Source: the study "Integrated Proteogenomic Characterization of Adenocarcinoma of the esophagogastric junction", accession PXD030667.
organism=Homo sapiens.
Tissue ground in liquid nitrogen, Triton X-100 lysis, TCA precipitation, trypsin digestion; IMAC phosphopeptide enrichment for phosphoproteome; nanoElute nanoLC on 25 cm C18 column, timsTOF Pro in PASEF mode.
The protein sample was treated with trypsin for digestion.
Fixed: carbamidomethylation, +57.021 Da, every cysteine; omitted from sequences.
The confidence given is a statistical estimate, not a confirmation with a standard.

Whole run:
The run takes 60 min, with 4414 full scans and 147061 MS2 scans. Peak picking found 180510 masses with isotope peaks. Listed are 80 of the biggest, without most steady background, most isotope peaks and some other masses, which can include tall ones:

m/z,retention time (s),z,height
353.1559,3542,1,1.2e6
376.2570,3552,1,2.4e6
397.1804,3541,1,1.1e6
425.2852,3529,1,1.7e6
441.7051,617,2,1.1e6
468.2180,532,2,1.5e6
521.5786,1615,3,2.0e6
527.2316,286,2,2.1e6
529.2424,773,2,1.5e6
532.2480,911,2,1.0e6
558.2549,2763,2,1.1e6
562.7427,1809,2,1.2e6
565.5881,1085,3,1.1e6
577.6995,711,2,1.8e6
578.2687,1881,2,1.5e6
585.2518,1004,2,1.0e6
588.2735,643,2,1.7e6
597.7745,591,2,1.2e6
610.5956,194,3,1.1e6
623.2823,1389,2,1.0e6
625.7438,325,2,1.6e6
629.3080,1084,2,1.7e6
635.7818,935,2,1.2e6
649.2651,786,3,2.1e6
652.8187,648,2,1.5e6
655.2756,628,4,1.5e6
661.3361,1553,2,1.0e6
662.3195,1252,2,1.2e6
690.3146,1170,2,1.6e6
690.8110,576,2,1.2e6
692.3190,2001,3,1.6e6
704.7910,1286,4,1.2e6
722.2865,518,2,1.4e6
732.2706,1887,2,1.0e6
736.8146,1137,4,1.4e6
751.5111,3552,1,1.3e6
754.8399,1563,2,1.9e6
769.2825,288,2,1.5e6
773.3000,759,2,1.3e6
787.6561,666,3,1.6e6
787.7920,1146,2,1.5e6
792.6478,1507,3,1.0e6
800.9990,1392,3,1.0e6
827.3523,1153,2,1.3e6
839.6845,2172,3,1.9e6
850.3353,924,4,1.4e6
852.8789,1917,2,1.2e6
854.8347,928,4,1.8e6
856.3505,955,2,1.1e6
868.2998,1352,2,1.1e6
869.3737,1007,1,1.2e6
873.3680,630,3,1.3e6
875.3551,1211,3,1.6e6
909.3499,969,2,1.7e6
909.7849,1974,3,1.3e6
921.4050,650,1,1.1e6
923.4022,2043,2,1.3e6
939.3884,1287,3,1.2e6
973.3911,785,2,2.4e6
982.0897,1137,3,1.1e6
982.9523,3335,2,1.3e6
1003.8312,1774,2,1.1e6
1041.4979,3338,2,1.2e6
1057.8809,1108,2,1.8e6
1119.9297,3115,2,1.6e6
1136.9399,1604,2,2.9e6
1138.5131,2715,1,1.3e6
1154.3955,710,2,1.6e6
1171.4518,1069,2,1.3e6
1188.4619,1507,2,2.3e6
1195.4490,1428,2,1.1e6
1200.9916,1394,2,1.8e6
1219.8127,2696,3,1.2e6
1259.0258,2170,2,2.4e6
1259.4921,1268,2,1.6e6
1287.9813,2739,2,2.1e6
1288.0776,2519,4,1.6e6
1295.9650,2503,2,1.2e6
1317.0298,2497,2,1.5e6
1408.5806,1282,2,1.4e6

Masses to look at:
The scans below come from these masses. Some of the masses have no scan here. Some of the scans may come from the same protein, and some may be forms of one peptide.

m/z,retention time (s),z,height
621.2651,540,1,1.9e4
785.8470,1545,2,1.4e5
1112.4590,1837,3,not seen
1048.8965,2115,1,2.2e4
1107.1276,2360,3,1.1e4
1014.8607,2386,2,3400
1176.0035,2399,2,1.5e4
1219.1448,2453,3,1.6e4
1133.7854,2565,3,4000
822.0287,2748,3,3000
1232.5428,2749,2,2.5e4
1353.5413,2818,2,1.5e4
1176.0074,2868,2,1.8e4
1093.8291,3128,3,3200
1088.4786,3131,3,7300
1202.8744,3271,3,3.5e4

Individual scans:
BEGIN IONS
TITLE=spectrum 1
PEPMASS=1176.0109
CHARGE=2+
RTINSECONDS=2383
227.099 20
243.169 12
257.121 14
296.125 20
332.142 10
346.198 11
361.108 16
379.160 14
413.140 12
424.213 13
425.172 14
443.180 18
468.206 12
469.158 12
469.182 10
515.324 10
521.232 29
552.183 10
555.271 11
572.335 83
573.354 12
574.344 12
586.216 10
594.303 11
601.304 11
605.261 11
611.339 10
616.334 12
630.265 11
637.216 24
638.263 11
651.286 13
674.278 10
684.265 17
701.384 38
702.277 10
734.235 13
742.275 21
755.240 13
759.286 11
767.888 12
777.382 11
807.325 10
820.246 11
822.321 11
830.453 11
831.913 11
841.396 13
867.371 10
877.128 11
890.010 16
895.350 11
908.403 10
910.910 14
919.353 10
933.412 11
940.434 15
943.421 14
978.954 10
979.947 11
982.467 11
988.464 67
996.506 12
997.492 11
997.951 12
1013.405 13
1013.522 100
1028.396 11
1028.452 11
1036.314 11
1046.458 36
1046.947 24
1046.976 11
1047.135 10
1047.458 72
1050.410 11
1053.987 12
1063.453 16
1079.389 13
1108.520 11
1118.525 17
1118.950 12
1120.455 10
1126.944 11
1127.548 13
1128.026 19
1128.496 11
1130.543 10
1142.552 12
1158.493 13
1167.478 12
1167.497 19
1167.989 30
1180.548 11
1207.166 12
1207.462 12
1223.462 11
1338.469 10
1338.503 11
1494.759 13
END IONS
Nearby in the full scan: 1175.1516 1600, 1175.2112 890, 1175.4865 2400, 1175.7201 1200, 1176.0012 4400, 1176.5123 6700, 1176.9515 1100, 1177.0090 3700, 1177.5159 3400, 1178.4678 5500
Shortlist:
* QMPESEGPSS[Phospho]LDPSQEGPTGLK | 50%
* QMPESEGPS[Phospho]SLDPSQEGPTGLK | 40%
The site of the modification is ambiguous.
From: Sequestosome-1 (SQSTM1, Q13501)
Peak assignments under the best match:
- y5, 515.32
- y6, 572.34
- y7, 701.38
- y10, 1013.52
- y18^2, 933.41
- y19^2, 997.95
- y20^2, 1046.46
- b6, 702.28
- b7, 759.29
- b11, 1223.46
- b12, 1338.50
- y2-NH3, 243.17
- y10-NH3, 996.51
- y15-H3PO4, 1494.76
- b4-NH3, 469.18
- b6-H2O, 684.27
- b7-NH3, 742.28
- a6, 674.28
- prec-NH3^2, 1167.50
- int(PESE), 443.18
- prec-NH3^2 13C, 1167.99

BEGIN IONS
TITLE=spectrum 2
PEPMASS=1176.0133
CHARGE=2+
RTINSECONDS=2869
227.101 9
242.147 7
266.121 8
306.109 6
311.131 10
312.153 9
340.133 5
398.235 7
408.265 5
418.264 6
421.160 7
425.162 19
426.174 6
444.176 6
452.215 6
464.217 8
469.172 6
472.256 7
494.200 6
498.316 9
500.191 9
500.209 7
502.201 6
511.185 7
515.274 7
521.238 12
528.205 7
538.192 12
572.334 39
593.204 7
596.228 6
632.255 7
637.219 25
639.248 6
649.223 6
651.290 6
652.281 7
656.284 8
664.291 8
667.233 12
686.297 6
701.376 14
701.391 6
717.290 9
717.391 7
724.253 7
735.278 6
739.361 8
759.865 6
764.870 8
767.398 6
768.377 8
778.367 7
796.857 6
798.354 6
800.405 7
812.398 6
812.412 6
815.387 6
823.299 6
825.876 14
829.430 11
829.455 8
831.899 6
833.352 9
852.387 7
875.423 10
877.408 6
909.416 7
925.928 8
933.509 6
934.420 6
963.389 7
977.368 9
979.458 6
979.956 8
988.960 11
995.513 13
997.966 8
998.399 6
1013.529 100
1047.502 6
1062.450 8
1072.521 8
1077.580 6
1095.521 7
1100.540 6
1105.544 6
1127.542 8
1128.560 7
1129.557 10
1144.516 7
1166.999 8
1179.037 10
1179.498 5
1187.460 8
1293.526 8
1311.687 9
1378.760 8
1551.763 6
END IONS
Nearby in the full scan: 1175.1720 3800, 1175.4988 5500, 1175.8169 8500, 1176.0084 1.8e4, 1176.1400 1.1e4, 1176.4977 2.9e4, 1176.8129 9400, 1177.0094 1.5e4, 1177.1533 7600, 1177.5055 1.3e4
Shortlist:
* QMPESEGPSS[Phospho]LDPSQEGPTGLK | 50%
* QMPESEGPS[Phospho]SLDPSQEGPTGLK | 40%
The site of the modification is ambiguous.
From: Sequestosome-1 (SQSTM1, Q13501)
Peak assignments under the best match:
- y4, 418.26
- y6, 572.33
- y7, 701.38
- y8, 829.43
- y10, 1013.53
- y11, 1128.56
- y15^2, 796.86
- y8-NH3, 812.41
- y10-H2O, 995.51
- y16-H3PO4, 1551.76
- b3-NH3, 340.13
- b4-NH3, 469.17
- prec-H2O^2, 1167.00
- int(PESEG), 500.19
- y11 13C, 1129.56

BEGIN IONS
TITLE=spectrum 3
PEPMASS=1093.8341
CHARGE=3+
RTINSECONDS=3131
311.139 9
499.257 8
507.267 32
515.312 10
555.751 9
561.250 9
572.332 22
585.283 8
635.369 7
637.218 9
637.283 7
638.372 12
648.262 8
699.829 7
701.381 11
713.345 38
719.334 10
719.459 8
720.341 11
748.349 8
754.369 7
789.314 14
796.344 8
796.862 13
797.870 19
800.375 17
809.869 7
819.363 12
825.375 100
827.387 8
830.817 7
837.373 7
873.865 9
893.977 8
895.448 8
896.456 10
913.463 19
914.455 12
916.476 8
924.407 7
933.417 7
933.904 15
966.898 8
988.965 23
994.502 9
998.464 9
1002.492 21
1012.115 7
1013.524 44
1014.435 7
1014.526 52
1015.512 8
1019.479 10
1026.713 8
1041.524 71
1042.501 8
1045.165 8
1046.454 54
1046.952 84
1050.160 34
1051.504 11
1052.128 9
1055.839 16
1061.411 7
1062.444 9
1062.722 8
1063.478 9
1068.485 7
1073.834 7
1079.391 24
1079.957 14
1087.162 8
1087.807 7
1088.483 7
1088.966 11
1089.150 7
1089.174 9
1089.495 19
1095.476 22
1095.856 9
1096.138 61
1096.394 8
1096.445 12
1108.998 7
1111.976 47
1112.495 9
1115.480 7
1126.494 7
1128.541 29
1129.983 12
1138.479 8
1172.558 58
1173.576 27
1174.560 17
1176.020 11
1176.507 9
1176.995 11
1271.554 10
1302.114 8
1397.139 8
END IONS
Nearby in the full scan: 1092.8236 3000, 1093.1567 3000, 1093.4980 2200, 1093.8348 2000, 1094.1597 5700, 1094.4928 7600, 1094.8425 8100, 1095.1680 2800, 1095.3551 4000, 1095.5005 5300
Shortlist:
* PSTGELQSLQM[Oxidation]PESEGPSS[Phospho]LDPSQEGPTGLK | 55%
* PSTGELQSLQM[Oxidation]PESEGPS[Phospho]SLDPSQEGPTGLK | 40%
The site of the modification is ambiguous.
From: Sequestosome-1 (SQSTM1, Q13501)
Peak assignments under the best match:
- y5, 515.31
- y6, 572.33
- y7, 701.38
- y9, 916.48
- y10, 1013.52
- y10^2, 507.27
- y11, 1128.54
- y14^2, 748.35
- y15^2, 796.86
- y16^2, 825.38
- y18^2, 933.42
- y20^2, 1046.45
- b6, 585.28
- b7, 713.35
- b8, 800.38
- b9, 913.46
- b10, 1041.52
- y18-H2O^2, 924.41
- b9-H2O, 895.45
- prec-H2O^3, 1087.81
- y10 13C, 1014.53
- y20^2 13C, 1046.95

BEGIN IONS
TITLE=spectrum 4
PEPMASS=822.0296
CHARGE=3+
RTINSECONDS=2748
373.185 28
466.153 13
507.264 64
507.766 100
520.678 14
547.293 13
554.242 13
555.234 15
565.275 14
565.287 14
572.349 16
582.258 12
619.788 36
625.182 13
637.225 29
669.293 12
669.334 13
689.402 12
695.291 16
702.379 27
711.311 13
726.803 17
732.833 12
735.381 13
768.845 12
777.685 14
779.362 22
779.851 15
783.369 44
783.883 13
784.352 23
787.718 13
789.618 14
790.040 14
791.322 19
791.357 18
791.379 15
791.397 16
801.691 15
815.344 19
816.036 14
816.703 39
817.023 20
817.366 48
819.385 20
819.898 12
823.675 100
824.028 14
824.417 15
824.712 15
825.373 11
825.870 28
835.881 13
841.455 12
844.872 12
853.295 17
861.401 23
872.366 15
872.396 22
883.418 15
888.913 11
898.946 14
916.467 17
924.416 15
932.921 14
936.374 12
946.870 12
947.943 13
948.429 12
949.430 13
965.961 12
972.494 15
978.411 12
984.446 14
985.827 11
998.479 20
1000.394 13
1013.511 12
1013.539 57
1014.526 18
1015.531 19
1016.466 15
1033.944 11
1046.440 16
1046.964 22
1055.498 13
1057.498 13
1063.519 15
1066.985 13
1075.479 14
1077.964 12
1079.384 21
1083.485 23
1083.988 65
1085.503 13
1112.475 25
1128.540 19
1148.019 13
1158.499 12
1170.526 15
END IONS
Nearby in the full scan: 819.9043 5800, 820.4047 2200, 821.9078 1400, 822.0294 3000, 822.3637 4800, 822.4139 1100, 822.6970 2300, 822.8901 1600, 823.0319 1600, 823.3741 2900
Shortlist:
* LQMPESEGPSS[Phospho]LDPSQEGPTGLK | 20%
* LQMPESEGPS[Phospho]SLDPSQEGPTGLK | 15%
The site of the modification is ambiguous.
From: Sequestosome-1 (SQSTM1, Q13501), if the peptide is right
Peak assignments under the best match:
- y6, 572.35
- y9, 916.47
- y10, 1013.54
- y10^2, 507.26
- y11, 1128.54
- y16^2, 825.37
- y20^2, 1046.44
- b3, 373.19
- b7, 815.34
- b8, 872.40
- y18-H2O^2, 924.42
- b5-NH3, 582.26
- b6-NH3, 669.29
- prec-H2O^3, 816.04

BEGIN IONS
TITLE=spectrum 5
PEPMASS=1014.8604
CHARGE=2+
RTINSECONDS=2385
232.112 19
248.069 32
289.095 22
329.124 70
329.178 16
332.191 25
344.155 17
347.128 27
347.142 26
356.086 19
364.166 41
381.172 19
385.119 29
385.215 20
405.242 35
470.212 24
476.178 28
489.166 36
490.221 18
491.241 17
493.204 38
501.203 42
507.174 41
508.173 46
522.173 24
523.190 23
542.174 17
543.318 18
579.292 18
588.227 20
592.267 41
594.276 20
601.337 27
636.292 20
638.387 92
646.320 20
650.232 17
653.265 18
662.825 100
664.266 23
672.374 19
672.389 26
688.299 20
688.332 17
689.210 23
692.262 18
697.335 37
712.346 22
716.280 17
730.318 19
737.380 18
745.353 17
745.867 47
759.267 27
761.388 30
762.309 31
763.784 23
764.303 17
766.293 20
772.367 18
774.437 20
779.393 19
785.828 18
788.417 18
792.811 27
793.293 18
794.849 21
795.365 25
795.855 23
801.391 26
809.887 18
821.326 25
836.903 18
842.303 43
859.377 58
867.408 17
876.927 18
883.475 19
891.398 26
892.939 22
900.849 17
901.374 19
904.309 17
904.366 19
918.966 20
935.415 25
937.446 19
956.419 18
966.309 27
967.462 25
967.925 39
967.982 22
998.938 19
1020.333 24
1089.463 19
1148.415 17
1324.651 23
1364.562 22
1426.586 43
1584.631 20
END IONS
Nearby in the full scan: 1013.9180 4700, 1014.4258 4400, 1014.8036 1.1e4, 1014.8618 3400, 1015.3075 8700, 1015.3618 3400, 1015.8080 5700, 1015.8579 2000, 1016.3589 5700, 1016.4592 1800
Shortlist:
* CSVCPDYDLCS[Phospho]VCEGK | 95%
From: Sequestosome-1 (SQSTM1, Q13501)
Peak assignments:
- y4, 493.20
- y5, 592.27
- y6, 759.27
- b2, 248.07
- b3, 347.14
- b4, 507.17
- y4-NH3, 476.18
- y7-H3PO4, 821.33
- y8-NH3^2, 508.17
- y11-H3PO4^2, 664.27
- y13-H3PO4, 1584.63
- y13-H3PO4^2, 792.81
- b3-H2O, 329.12
- b4-H2O, 489.17

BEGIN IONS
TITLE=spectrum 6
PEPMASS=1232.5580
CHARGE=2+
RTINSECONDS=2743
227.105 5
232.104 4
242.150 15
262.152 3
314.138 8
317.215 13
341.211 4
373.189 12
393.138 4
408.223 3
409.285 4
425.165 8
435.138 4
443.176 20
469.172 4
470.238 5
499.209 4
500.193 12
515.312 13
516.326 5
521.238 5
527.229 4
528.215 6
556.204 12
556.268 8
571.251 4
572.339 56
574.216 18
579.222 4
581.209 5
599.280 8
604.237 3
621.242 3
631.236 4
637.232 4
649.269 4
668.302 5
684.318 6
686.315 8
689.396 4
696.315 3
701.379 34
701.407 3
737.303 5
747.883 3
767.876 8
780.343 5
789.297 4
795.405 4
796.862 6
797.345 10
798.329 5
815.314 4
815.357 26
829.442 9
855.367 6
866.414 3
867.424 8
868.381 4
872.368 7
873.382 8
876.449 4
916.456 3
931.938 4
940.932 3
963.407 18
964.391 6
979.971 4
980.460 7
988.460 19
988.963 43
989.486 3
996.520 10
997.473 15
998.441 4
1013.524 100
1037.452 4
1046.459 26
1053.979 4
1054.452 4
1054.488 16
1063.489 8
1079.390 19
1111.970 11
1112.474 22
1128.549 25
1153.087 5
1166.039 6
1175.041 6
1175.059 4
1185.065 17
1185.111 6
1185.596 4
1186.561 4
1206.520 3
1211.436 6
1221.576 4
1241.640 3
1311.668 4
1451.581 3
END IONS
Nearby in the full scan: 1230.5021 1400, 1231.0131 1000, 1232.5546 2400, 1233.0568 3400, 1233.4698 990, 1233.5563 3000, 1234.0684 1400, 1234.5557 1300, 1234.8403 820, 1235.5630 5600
Shortlist:
* LQMPESEGPS[Phospho]SLDPSQEGPTGLK | 55%
* LQMPESEGPSS[Phospho]LDPSQEGPTGLK | 45%
The site of the modification is ambiguous.
From: Sequestosome-1 (SQSTM1, Q13501)
Peak assignments under the best match:
- y3, 317.22
- y5, 515.31
- y6, 572.34
- y7, 701.38
- y8, 829.44
- y9, 916.46
- y10, 1013.52
- y11, 1128.55
- y12, 1241.64
- y15^2, 796.86
- y20^2, 1046.46
- y21^2, 1111.97
- b2, 242.15
- b3, 373.19
- b4, 470.24
- b5, 599.28
- b6, 686.32
- b7, 815.36
- b8, 872.37
- b13, 1451.58
- y11-NH3^2, 556.27
- y13-NH3, 1311.67
- y15-H3PO4^2, 747.88
- y20-H3PO4^2, 997.47
- y20-H2O^2, 1037.45
- b6-H2O, 668.30
- b7-H2O, 797.35
- b7-NH3, 798.33
- b8-NH3, 855.37
- int(PESE), 443.18
- int(PSQEG), 499.21
- int(PESEG), 500.19
- y21^2 13C, 1112.47

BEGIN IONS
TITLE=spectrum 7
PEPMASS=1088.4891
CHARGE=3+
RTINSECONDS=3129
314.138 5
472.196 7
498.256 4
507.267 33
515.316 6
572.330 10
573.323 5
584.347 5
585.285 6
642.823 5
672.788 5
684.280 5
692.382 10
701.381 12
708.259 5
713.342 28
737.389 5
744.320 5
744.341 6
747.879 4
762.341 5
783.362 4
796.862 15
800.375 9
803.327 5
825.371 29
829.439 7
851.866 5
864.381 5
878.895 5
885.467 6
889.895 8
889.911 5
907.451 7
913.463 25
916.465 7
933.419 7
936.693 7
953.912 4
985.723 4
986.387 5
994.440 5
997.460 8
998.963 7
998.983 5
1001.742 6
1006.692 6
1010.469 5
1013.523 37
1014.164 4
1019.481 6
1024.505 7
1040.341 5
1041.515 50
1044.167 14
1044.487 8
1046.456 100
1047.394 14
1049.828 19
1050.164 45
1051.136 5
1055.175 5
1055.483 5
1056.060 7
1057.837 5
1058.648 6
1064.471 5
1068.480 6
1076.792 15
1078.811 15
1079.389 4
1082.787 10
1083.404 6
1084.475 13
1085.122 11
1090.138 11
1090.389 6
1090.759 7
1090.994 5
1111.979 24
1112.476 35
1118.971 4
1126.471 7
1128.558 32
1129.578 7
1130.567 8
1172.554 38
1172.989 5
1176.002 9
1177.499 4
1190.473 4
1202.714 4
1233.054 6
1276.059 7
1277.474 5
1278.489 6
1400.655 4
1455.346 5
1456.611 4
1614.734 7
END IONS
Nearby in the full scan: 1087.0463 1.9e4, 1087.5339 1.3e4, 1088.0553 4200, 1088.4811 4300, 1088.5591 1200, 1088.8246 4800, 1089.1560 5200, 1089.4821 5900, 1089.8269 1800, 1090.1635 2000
Shortlist:
* PSTGELQSLQMPESEGPSS[Phospho]LDPSQEGPTGLK | 55%
* PSTGELQSLQMPESEGPS[Phospho]SLDPSQEGPTGLK | 45%
The site of the modification is ambiguous.
From: Sequestosome-1 (SQSTM1, Q13501)
Peak assignments under the best match:
- y5, 515.32
- y6, 572.33
- y7, 701.38
- y8, 829.44
- y9, 916.47
- y10, 1013.52
- y10^2, 507.27
- y11, 1128.56
- y15^2, 796.86
- y16^2, 825.37
- y17^2, 889.90
- y18^2, 933.42
- y20^2, 1046.46
- y21^2, 1111.98
- y22^2, 1176.00
- y24^2, 1276.06
- b5, 472.20
- b6, 585.29
- b7, 713.34
- b8, 800.38
- b9, 913.46
- b10, 1041.52
- b11, 1172.55
- b15, 1614.73
- y10-H2O^2, 498.26
- y15-H3PO4^2, 747.88
- y20-H3PO4^2, 997.46
- b10-NH3, 1024.51
- a9, 885.47
- y21^2 13C, 1112.48

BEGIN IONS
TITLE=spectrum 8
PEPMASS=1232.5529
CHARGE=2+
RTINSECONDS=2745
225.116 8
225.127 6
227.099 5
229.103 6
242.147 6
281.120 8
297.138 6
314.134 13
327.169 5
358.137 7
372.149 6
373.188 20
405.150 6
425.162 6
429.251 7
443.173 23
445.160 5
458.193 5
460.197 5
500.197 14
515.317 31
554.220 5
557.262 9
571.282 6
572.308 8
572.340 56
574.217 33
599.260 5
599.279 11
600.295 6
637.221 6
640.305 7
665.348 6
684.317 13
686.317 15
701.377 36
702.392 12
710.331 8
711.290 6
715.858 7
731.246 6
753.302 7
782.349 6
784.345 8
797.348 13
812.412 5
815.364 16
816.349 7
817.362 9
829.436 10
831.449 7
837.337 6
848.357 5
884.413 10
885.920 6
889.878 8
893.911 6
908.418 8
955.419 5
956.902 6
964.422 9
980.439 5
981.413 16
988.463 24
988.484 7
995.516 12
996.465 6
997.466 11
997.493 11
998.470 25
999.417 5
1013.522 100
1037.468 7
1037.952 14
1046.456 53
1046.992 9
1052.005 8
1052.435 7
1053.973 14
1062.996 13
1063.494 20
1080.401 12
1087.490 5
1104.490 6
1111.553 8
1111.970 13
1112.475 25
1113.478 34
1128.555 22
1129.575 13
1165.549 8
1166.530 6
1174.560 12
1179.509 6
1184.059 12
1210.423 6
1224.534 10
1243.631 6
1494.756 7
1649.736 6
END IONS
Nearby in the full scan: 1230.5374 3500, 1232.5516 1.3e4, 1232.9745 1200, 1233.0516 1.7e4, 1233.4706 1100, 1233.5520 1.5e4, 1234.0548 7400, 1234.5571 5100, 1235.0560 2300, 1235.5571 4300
Shortlist:
* LQMPESEGPSS[Phospho]LDPSQEGPTGLK | 50%
* LQMPESEGPS[Phospho]SLDPSQEGPTGLK | 50%
The site of the modification is ambiguous.
From: Sequestosome-1 (SQSTM1, Q13501)
Peak assignments under the best match:
- y5, 515.32
- y6, 572.34
- y7, 701.38
- y8, 829.44
- y10, 1013.52
- y11, 1128.56
- y16, 1649.74
- y20^2, 1046.46
- y21^2, 1111.97
- b2, 242.15
- b3, 373.19
- b5, 599.28
- b6, 686.32
- b7, 815.36
- y8-NH3, 812.41
- y10-H2O, 995.52
- y15-H3PO4, 1494.76
- y18-H3PO4^2, 884.41
- y20-H3PO4^2, 997.47
- y20-H2O^2, 1037.47
- y20-NH3^2, 1037.95
- y21-H3PO4^2, 1063.00
- b2-NH3, 225.13
- b7-H2O, 797.35
- int(PES), 314.13
- int(PESE), 443.17
- int(PESEG), 500.20
- y21-H3PO4^2 13C, 1063.49
- y21^2 13C, 1112.48

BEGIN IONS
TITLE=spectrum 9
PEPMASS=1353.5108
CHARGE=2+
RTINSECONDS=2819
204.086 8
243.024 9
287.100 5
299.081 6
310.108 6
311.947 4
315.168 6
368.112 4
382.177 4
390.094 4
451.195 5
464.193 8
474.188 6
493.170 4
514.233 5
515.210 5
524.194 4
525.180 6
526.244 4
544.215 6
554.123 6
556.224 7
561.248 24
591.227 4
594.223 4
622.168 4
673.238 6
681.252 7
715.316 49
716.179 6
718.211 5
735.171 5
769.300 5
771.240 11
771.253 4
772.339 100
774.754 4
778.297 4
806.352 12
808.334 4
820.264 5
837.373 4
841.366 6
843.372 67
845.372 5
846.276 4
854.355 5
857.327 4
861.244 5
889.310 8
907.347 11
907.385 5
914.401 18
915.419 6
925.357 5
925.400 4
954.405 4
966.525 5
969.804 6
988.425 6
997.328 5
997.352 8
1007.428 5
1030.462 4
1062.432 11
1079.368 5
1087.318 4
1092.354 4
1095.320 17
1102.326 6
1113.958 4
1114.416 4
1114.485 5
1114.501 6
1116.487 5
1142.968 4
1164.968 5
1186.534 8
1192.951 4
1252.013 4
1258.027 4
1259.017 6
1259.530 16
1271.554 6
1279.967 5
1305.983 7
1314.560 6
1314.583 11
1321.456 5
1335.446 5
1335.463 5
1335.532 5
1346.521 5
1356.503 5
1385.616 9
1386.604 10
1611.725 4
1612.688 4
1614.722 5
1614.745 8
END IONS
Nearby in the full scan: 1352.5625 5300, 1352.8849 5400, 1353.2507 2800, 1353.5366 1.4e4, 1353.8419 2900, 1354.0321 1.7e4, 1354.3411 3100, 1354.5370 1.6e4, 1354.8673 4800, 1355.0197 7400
Shortlist:
* FSFCCS[Phospho]PEPEAEAEAAAGPGPCER | 80%
* FS[Phospho]FCCSPEPEAEAEAAAGPGPCER | 20%
The site of the modification is ambiguous.
From: Sequestosome-1 (SQSTM1, Q13501)
Peak assignments under the best match:
- y3, 464.19
- y4, 561.25
- y6, 715.32
- y7, 772.34
- y8, 843.37
- y9, 914.40
- y11, 1114.50
- y13, 1314.58
- y14, 1385.62
- y16, 1611.73
- y16^2, 806.35
- y23^2, 1279.97
- b3, 382.18
- b8, 1095.32
- y4-NH3, 544.22
- y21-H3PO4^2, 1113.96
- b4-H2O, 524.19
- b6-H3PO4, 771.25
- b8-H3PO4, 997.35

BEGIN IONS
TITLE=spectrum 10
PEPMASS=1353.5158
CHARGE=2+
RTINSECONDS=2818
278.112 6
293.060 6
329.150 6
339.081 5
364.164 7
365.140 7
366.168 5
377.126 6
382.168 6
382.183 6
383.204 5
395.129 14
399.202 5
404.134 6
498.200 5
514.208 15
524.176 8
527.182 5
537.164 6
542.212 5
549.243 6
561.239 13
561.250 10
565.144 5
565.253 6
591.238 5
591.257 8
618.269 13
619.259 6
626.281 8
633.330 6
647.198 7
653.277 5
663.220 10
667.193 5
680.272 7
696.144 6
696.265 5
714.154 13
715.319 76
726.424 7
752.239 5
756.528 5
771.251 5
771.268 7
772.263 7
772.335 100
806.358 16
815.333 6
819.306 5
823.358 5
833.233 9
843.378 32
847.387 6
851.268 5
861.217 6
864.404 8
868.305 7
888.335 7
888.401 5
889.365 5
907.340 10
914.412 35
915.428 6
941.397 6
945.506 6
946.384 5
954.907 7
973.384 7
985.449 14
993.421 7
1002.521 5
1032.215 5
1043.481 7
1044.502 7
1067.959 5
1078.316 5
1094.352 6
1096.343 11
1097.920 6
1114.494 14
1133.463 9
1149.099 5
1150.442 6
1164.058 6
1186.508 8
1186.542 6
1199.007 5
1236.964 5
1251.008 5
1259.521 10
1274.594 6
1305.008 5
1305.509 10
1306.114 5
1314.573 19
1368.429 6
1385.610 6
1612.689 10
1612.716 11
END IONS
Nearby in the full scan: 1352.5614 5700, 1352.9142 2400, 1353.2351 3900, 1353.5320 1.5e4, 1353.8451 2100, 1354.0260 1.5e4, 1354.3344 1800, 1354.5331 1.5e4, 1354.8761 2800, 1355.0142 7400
Shortlist:
* FSFCCS[Phospho]PEPEAEAEAAAGPGPCER | 98%
From: Sequestosome-1 (SQSTM1, Q13501)
Peak assignments:
- y4, 561.25
- y5, 618.27
- y6, 715.32
- y7, 772.34
- y8, 843.38
- y9, 914.41
- y10, 985.45
- y11, 1114.49
- y13, 1314.57
- y14, 1385.61
- y16^2, 806.36
- b3, 382.18
- b4, 542.21
- b3-H2O, 364.16
- b6-H3PO4, 771.25
- b7-H3PO4, 868.31
- a4, 514.21
- int(PEPEAE), 653.28

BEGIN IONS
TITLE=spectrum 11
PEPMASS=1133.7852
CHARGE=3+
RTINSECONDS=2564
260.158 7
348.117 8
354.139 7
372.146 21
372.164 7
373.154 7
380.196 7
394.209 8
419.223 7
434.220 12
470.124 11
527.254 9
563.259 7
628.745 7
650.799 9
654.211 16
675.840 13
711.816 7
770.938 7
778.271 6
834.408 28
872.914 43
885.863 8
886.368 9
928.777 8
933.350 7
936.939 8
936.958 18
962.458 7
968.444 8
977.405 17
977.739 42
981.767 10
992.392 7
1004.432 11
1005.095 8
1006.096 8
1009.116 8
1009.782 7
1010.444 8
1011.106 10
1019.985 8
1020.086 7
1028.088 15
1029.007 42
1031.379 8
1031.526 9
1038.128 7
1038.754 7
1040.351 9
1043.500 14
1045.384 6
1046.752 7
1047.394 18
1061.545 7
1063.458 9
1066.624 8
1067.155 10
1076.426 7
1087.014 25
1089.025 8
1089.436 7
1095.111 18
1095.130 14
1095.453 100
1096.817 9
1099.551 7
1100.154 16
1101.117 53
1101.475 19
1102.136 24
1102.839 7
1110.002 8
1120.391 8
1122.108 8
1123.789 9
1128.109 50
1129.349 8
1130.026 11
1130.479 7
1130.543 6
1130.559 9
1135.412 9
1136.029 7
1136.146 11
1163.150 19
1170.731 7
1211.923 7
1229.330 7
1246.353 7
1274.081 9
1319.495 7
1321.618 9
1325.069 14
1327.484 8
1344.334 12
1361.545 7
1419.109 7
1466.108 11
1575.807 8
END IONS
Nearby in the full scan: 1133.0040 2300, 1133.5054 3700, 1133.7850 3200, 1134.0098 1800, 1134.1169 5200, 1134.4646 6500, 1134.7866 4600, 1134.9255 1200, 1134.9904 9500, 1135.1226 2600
Shortlist:
* S[Phospho]SSQPSS[Phospho]CCSDPSKPGGNVEGATQSLAEQMR | 35%
* S[Phospho]SSQPS[Phospho]SCCSDPSKPGGNVEGATQSLAEQMR | 25%
* S[Phospho]SSQPSSCCS[Phospho]DPSKPGGNVEGATQSLAEQMR | 5%
* SSS[Phospho]QPSS[Phospho]CCSDPSKPGGNVEGATQSLAEQMR | 5%
The site of the modification is ambiguous.
From: Sequestosome-1 (SQSTM1, Q13501), if the peptide is right
Peak assignments under the best match:
- y3, 434.22
- y4, 563.26
- y7, 834.41
- y8, 962.46
- y17^2, 872.91
- y18^2, 936.96
- y20^2, 1029.01
- y22^2, 1130.03
- y28^3, 1020.09
- b4, 470.12
- b6, 654.21
- b19^2, 1040.35
- y20-H2O^2, 1019.99
- b4-H3PO4, 372.15
- prec-H3PO4^3, 1101.12
- prec-NH3^3, 1128.11

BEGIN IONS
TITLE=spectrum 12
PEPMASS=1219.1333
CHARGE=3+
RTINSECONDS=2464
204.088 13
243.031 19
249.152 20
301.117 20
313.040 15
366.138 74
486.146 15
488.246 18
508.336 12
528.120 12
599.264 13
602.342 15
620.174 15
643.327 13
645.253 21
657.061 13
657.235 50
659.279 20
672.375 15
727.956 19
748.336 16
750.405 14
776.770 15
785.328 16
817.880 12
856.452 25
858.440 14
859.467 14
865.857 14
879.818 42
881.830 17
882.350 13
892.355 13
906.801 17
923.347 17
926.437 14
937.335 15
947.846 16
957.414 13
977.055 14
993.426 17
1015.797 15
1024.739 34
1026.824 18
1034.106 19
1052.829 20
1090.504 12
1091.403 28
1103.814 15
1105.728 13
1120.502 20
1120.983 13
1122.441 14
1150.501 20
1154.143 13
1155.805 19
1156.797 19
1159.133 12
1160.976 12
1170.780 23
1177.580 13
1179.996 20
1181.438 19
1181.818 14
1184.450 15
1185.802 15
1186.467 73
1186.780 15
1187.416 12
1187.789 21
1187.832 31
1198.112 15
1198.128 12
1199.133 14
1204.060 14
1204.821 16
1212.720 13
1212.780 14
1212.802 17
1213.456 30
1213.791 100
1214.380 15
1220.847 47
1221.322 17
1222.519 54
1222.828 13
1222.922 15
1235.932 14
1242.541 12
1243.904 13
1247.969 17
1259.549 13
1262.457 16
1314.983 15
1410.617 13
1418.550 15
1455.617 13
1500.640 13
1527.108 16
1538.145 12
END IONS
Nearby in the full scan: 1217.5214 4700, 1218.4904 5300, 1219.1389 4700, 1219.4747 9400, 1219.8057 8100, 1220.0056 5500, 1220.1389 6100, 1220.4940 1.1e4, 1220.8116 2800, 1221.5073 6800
Shortlist:
* IALESEGRPEEQM[Oxidation]ES[Phospho]DNCS[Phospho]GGDDDWTHLSSK | 60%
* IALES[Phospho]EGRPEEQM[Oxidation]ESDNCS[Phospho]GGDDDWTHLSSK | 15%
* IALES[Phospho]EGRPEEQM[Oxidation]ES[Phospho]DNCSGGDDDWTHLSSK | 5%
The site of the modification is ambiguous.
From: Sequestosome-1 (SQSTM1, Q13501), if the peptide is right
Peak assignments under the best match:
- y6, 672.38
- y7, 858.44
- y12^2, 659.28
- y15^2, 879.82
- y16^2, 937.34
- y20^2, 1222.92
- y30^3, 1181.44
- b6, 643.33
- b8, 856.45
- y11-H2O, 1242.54
- y20-NH3^2, 1214.38
- b17-H3PO4^2, 957.41
- prec-H3PO4^3, 1186.47
- prec-NH3^3, 1213.46
- prec-NH3^3 13C, 1213.79

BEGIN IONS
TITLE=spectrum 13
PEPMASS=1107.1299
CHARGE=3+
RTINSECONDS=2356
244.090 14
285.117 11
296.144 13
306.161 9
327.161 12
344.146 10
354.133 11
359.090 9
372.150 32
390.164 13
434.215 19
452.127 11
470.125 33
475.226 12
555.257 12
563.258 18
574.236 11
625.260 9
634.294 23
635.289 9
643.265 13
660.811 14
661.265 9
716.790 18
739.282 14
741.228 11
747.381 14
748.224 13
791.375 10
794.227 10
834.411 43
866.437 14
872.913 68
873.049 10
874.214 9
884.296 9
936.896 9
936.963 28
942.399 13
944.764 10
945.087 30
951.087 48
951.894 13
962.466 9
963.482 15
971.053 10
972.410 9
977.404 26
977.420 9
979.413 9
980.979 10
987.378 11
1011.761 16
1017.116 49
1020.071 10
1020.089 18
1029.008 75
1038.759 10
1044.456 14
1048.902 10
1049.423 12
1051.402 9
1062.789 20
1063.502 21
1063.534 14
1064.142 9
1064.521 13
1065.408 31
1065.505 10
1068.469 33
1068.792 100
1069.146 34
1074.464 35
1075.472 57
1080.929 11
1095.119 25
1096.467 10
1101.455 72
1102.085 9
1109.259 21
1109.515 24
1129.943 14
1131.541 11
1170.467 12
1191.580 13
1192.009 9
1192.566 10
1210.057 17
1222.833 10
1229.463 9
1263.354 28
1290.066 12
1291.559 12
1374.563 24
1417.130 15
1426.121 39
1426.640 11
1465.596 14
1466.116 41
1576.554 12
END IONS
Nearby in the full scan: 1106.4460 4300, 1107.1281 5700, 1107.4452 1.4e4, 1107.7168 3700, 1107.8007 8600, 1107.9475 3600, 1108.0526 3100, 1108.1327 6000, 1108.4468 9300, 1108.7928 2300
Shortlist:
* S[Phospho]SSQPSSCCSDPSKPGGNVEGATQSLAEQMR | 40%
* SSSQPSS[Phospho]CCSDPSKPGGNVEGATQSLAEQMR | 30%
* SSS[Phospho]QPSSCCSDPSKPGGNVEGATQSLAEQMR | 10%
* SSSQPS[Phospho]SCCSDPSKPGGNVEGATQSLAEQMR | 10%
The site of the modification is ambiguous.
From: Sequestosome-1 (SQSTM1, Q13501)
Peak assignments under the best match:
- y2, 306.16
- y3, 434.22
- y4, 563.26
- y5, 634.29
- y6, 747.38
- y7, 834.41
- y8, 962.47
- y9, 1063.53
- y11, 1191.58
- y12^2, 660.81
- y17^2, 872.91
- y18^2, 936.96
- y20^2, 1029.01
- y23^2, 1210.06
- y24^2, 1290.07
- b4, 470.13
- b11, 1263.35
- y27-NH3^2, 1417.13
- b3-H3PO4, 244.09
- b4-H3PO4, 372.15
- b7-H3PO4, 643.27
- b14-H3PO4^2, 739.28
- b23-H2O^2, 1170.47
- prec-H3PO4^3, 1074.46
- prec-NH3^3, 1101.46

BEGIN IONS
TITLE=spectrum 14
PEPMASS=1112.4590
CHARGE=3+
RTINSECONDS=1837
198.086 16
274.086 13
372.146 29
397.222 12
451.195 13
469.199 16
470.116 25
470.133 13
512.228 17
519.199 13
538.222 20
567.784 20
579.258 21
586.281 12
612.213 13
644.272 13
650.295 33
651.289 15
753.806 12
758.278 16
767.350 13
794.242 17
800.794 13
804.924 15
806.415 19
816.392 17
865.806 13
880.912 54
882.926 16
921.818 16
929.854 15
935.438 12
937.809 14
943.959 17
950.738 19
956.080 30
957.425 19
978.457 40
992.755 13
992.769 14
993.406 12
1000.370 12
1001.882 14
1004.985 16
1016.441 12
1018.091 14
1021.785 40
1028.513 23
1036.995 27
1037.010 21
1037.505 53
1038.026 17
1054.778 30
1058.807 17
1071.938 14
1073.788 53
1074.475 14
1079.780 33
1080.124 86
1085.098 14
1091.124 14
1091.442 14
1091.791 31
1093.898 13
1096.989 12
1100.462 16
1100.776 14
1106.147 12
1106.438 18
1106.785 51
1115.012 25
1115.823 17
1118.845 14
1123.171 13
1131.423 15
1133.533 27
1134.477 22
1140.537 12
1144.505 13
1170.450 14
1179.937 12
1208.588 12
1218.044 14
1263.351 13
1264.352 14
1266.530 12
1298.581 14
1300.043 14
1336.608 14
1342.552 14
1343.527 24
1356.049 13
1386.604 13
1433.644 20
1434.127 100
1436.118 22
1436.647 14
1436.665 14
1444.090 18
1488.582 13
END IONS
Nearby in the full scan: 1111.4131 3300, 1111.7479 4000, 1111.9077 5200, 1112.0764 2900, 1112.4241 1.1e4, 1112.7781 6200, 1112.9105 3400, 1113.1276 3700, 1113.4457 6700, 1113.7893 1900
Shortlist:
* S[Phospho]SSQPSSCCSDPSKPGGNVEGATQSLAEQM[Oxidation]R | 65%
* SSS[Phospho]QPSSCCSDPSKPGGNVEGATQSLAEQM[Oxidation]R | 10%
* SS[Phospho]SQPSSCCSDPSKPGGNVEGATQSLAEQM[Oxidation]R | 10%
The site of the modification is ambiguous.
From: Sequestosome-1 (SQSTM1, Q13501)
Peak assignments under the best match:
- y4, 579.26
- y5, 650.30
- y8, 978.46
- y12, 1336.61
- y17^2, 880.91
- y20^2, 1037.01
- y23^2, 1218.04
- y27^2, 1433.64
- b4, 470.13
- b11, 1263.35
- b19^2, 1000.37
- b26^2, 1343.53
- y10-NH3, 1133.53
- b4-H3PO4, 372.15
- b5-H3PO4, 469.20
- b23-H2O^2, 1170.45
- prec-H3PO4^3, 1079.78
- prec-CH4SO^3, 1091.12
- prec-H2O^3, 1106.44
- prec-NH3^3, 1106.79
- b11 13C, 1264.35

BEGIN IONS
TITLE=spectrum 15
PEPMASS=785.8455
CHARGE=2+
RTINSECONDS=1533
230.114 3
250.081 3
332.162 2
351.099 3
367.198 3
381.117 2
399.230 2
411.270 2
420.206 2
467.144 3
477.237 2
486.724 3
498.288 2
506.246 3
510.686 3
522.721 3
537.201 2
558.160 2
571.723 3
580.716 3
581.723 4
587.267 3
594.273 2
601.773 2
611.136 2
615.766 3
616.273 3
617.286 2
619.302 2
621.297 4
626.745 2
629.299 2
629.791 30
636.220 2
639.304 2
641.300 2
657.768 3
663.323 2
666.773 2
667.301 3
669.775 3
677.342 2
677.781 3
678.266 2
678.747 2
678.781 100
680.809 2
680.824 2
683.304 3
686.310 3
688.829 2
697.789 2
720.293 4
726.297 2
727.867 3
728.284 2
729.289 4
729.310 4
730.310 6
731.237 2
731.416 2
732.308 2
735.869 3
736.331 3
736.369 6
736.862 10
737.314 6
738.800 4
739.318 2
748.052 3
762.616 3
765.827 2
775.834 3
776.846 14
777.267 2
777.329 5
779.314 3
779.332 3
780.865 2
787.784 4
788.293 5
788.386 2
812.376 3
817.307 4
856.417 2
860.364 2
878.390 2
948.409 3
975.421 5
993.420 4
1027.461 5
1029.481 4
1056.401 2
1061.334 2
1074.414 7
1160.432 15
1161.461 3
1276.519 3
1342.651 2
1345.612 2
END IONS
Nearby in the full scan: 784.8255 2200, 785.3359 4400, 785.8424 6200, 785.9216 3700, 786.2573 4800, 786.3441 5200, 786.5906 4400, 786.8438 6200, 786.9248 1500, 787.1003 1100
Shortlist:
* LTPVS[Phospho]PESSSTEEK | 25%
* LTPVSPES[Phospho]SSTEEK | 20%
* LTPVSPESS[Phospho]STEEK | 20%
* LTPVSPESSS[Phospho]TEEK | 20%
The site of the modification is ambiguous.
From: Sequestosome-1 (SQSTM1, Q13501)
Peak assignments under the best match:
- y4, 506.25
- y9, 993.42
- y10, 1160.43
- y10^2, 580.72
- y12^2, 678.78
- y13^2, 729.31
- y8-H2O, 878.39
- y9-H2O, 975.42
- y10-H2O^2, 571.72
- y12-H3PO4^2, 629.79
- y12-H2O^2, 669.78
- y13-H2O^2, 720.29
- prec-H3PO4^2, 736.86
- prec-H2O^2, 776.85
- prec-NH3^2, 777.33

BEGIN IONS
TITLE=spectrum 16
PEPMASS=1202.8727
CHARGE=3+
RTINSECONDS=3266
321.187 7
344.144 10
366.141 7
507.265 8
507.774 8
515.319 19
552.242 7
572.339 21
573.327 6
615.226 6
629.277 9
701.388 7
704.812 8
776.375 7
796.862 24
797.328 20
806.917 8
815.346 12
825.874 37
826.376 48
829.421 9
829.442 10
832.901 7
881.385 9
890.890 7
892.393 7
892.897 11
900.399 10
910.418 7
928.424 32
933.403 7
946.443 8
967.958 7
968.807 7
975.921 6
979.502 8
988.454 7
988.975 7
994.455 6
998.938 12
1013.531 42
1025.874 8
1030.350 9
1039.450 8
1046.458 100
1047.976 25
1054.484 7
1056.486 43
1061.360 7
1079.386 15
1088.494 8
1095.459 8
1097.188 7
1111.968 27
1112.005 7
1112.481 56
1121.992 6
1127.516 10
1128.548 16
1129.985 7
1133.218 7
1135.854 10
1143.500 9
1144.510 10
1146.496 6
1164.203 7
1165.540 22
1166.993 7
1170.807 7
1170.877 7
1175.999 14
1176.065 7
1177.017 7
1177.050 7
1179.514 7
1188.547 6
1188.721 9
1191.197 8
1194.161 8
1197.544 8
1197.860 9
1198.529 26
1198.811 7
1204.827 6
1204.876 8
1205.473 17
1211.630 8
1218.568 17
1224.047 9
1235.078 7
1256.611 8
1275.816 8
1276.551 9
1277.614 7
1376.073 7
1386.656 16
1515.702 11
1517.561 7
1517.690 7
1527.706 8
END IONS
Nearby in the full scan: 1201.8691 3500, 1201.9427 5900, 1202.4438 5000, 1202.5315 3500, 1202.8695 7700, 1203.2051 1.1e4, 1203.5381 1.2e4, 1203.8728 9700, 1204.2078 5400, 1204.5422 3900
Shortlist:
* EVDPSTGELQSLQMPESEGPSS[Phospho]LDPSQEGPTGLK | 60%
* EVDPSTGELQSLQMPESEGPS[Phospho]SLDPSQEGPTGLK | 35%
The site of the modification is ambiguous.
From: Sequestosome-1 (SQSTM1, Q13501)
Peak assignments under the best match:
- y5, 515.32
- y6, 572.34
- y7, 701.39
- y8, 829.44
- y10, 1013.53
- y10^2, 507.27
- y11, 1128.55
- y13^2, 704.81
- y15^2, 796.86
- y18^2, 933.40
- y20^2, 1046.46
- y21^2, 1111.97
- y22^2, 1176.00
- y31^3, 1088.49
- b3, 344.14
- b6, 629.28
- b8, 815.35
- b9, 928.42
- b10, 1056.49
- b11, 1143.50
- b12, 1256.61
- b14, 1515.70
- y16-H3PO4^2, 776.38
- y17-NH3^2, 881.39
- y22-H2O^2, 1166.99
- y23-NH3^2, 1224.05
- b8-H2O, 797.33
- b9-H2O, 910.42
- b10-NH3, 1039.45
- b11 13C, 1144.51

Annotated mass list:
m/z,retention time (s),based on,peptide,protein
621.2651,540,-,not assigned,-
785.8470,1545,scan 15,LTPVS[Phospho]PESSSTEEK (site uncertain),SQSTM1
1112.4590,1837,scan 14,S[Phospho]SSQPSSCCSDPSKPGGNVEGATQSLAEQM[Oxidation]R (site uncertain),SQSTM1
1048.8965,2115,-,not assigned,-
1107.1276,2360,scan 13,S[Phospho]SSQPSSCCSDPSKPGGNVEGATQSLAEQMR (site uncertain),SQSTM1
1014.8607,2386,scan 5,CSVCPDYDLCS[Phospho]VCEGK,SQSTM1
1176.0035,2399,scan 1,QMPESEGPSS[Phospho]LDPSQEGPTGLK (site uncertain),SQSTM1
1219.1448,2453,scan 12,IALESEGRPEEQM[Oxidation]ES[Phospho]DNCS[Phospho]GGDDDWTHLSSK (uncertain),"SQSTM1, if the peptide is right"
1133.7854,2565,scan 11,S[Phospho]SSQPSS[Phospho]CCSDPSKPGGNVEGATQSLAEQMR (only a guess),"SQSTM1, if the peptide is right"
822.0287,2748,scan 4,LQMPESEGPSS[Phospho]LDPSQEGPTGLK (only a guess),"SQSTM1, if the peptide is right"
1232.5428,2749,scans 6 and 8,LQMPESEGPS[Phospho]SLDPSQEGPTGLK (site uncertain),SQSTM1
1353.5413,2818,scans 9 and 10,FSFCCS[Phospho]PEPEAEAEAAAGPGPCER,SQSTM1
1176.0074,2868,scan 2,QMPESEGPSS[Phospho]LDPSQEGPTGLK (site uncertain),SQSTM1
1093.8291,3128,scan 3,PSTGELQSLQM[Oxidation]PESEGPSS[Phospho]LDPSQEGPTGLK (site uncertain),SQSTM1
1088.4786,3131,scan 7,PSTGELQSLQMPESEGPSS[Phospho]LDPSQEGPTGLK (site uncertain),SQSTM1
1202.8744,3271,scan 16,EVDPSTGELQSLQMPESEGPSS[Phospho]LDPSQEGPTGLK (site uncertain),SQSTM1

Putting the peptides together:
- Scans 1, 2, 3, 5, 6, 7, 8, 9, 10, 13, 14, 15 and 16: 8 peptides of Sequestosome-1 (SQSTM1, Q13501). These scans cover residues 23-46, 142-157, 268-312 and 345-378 of its 440 residues. Scans 4, 11 and 12 may belong here too.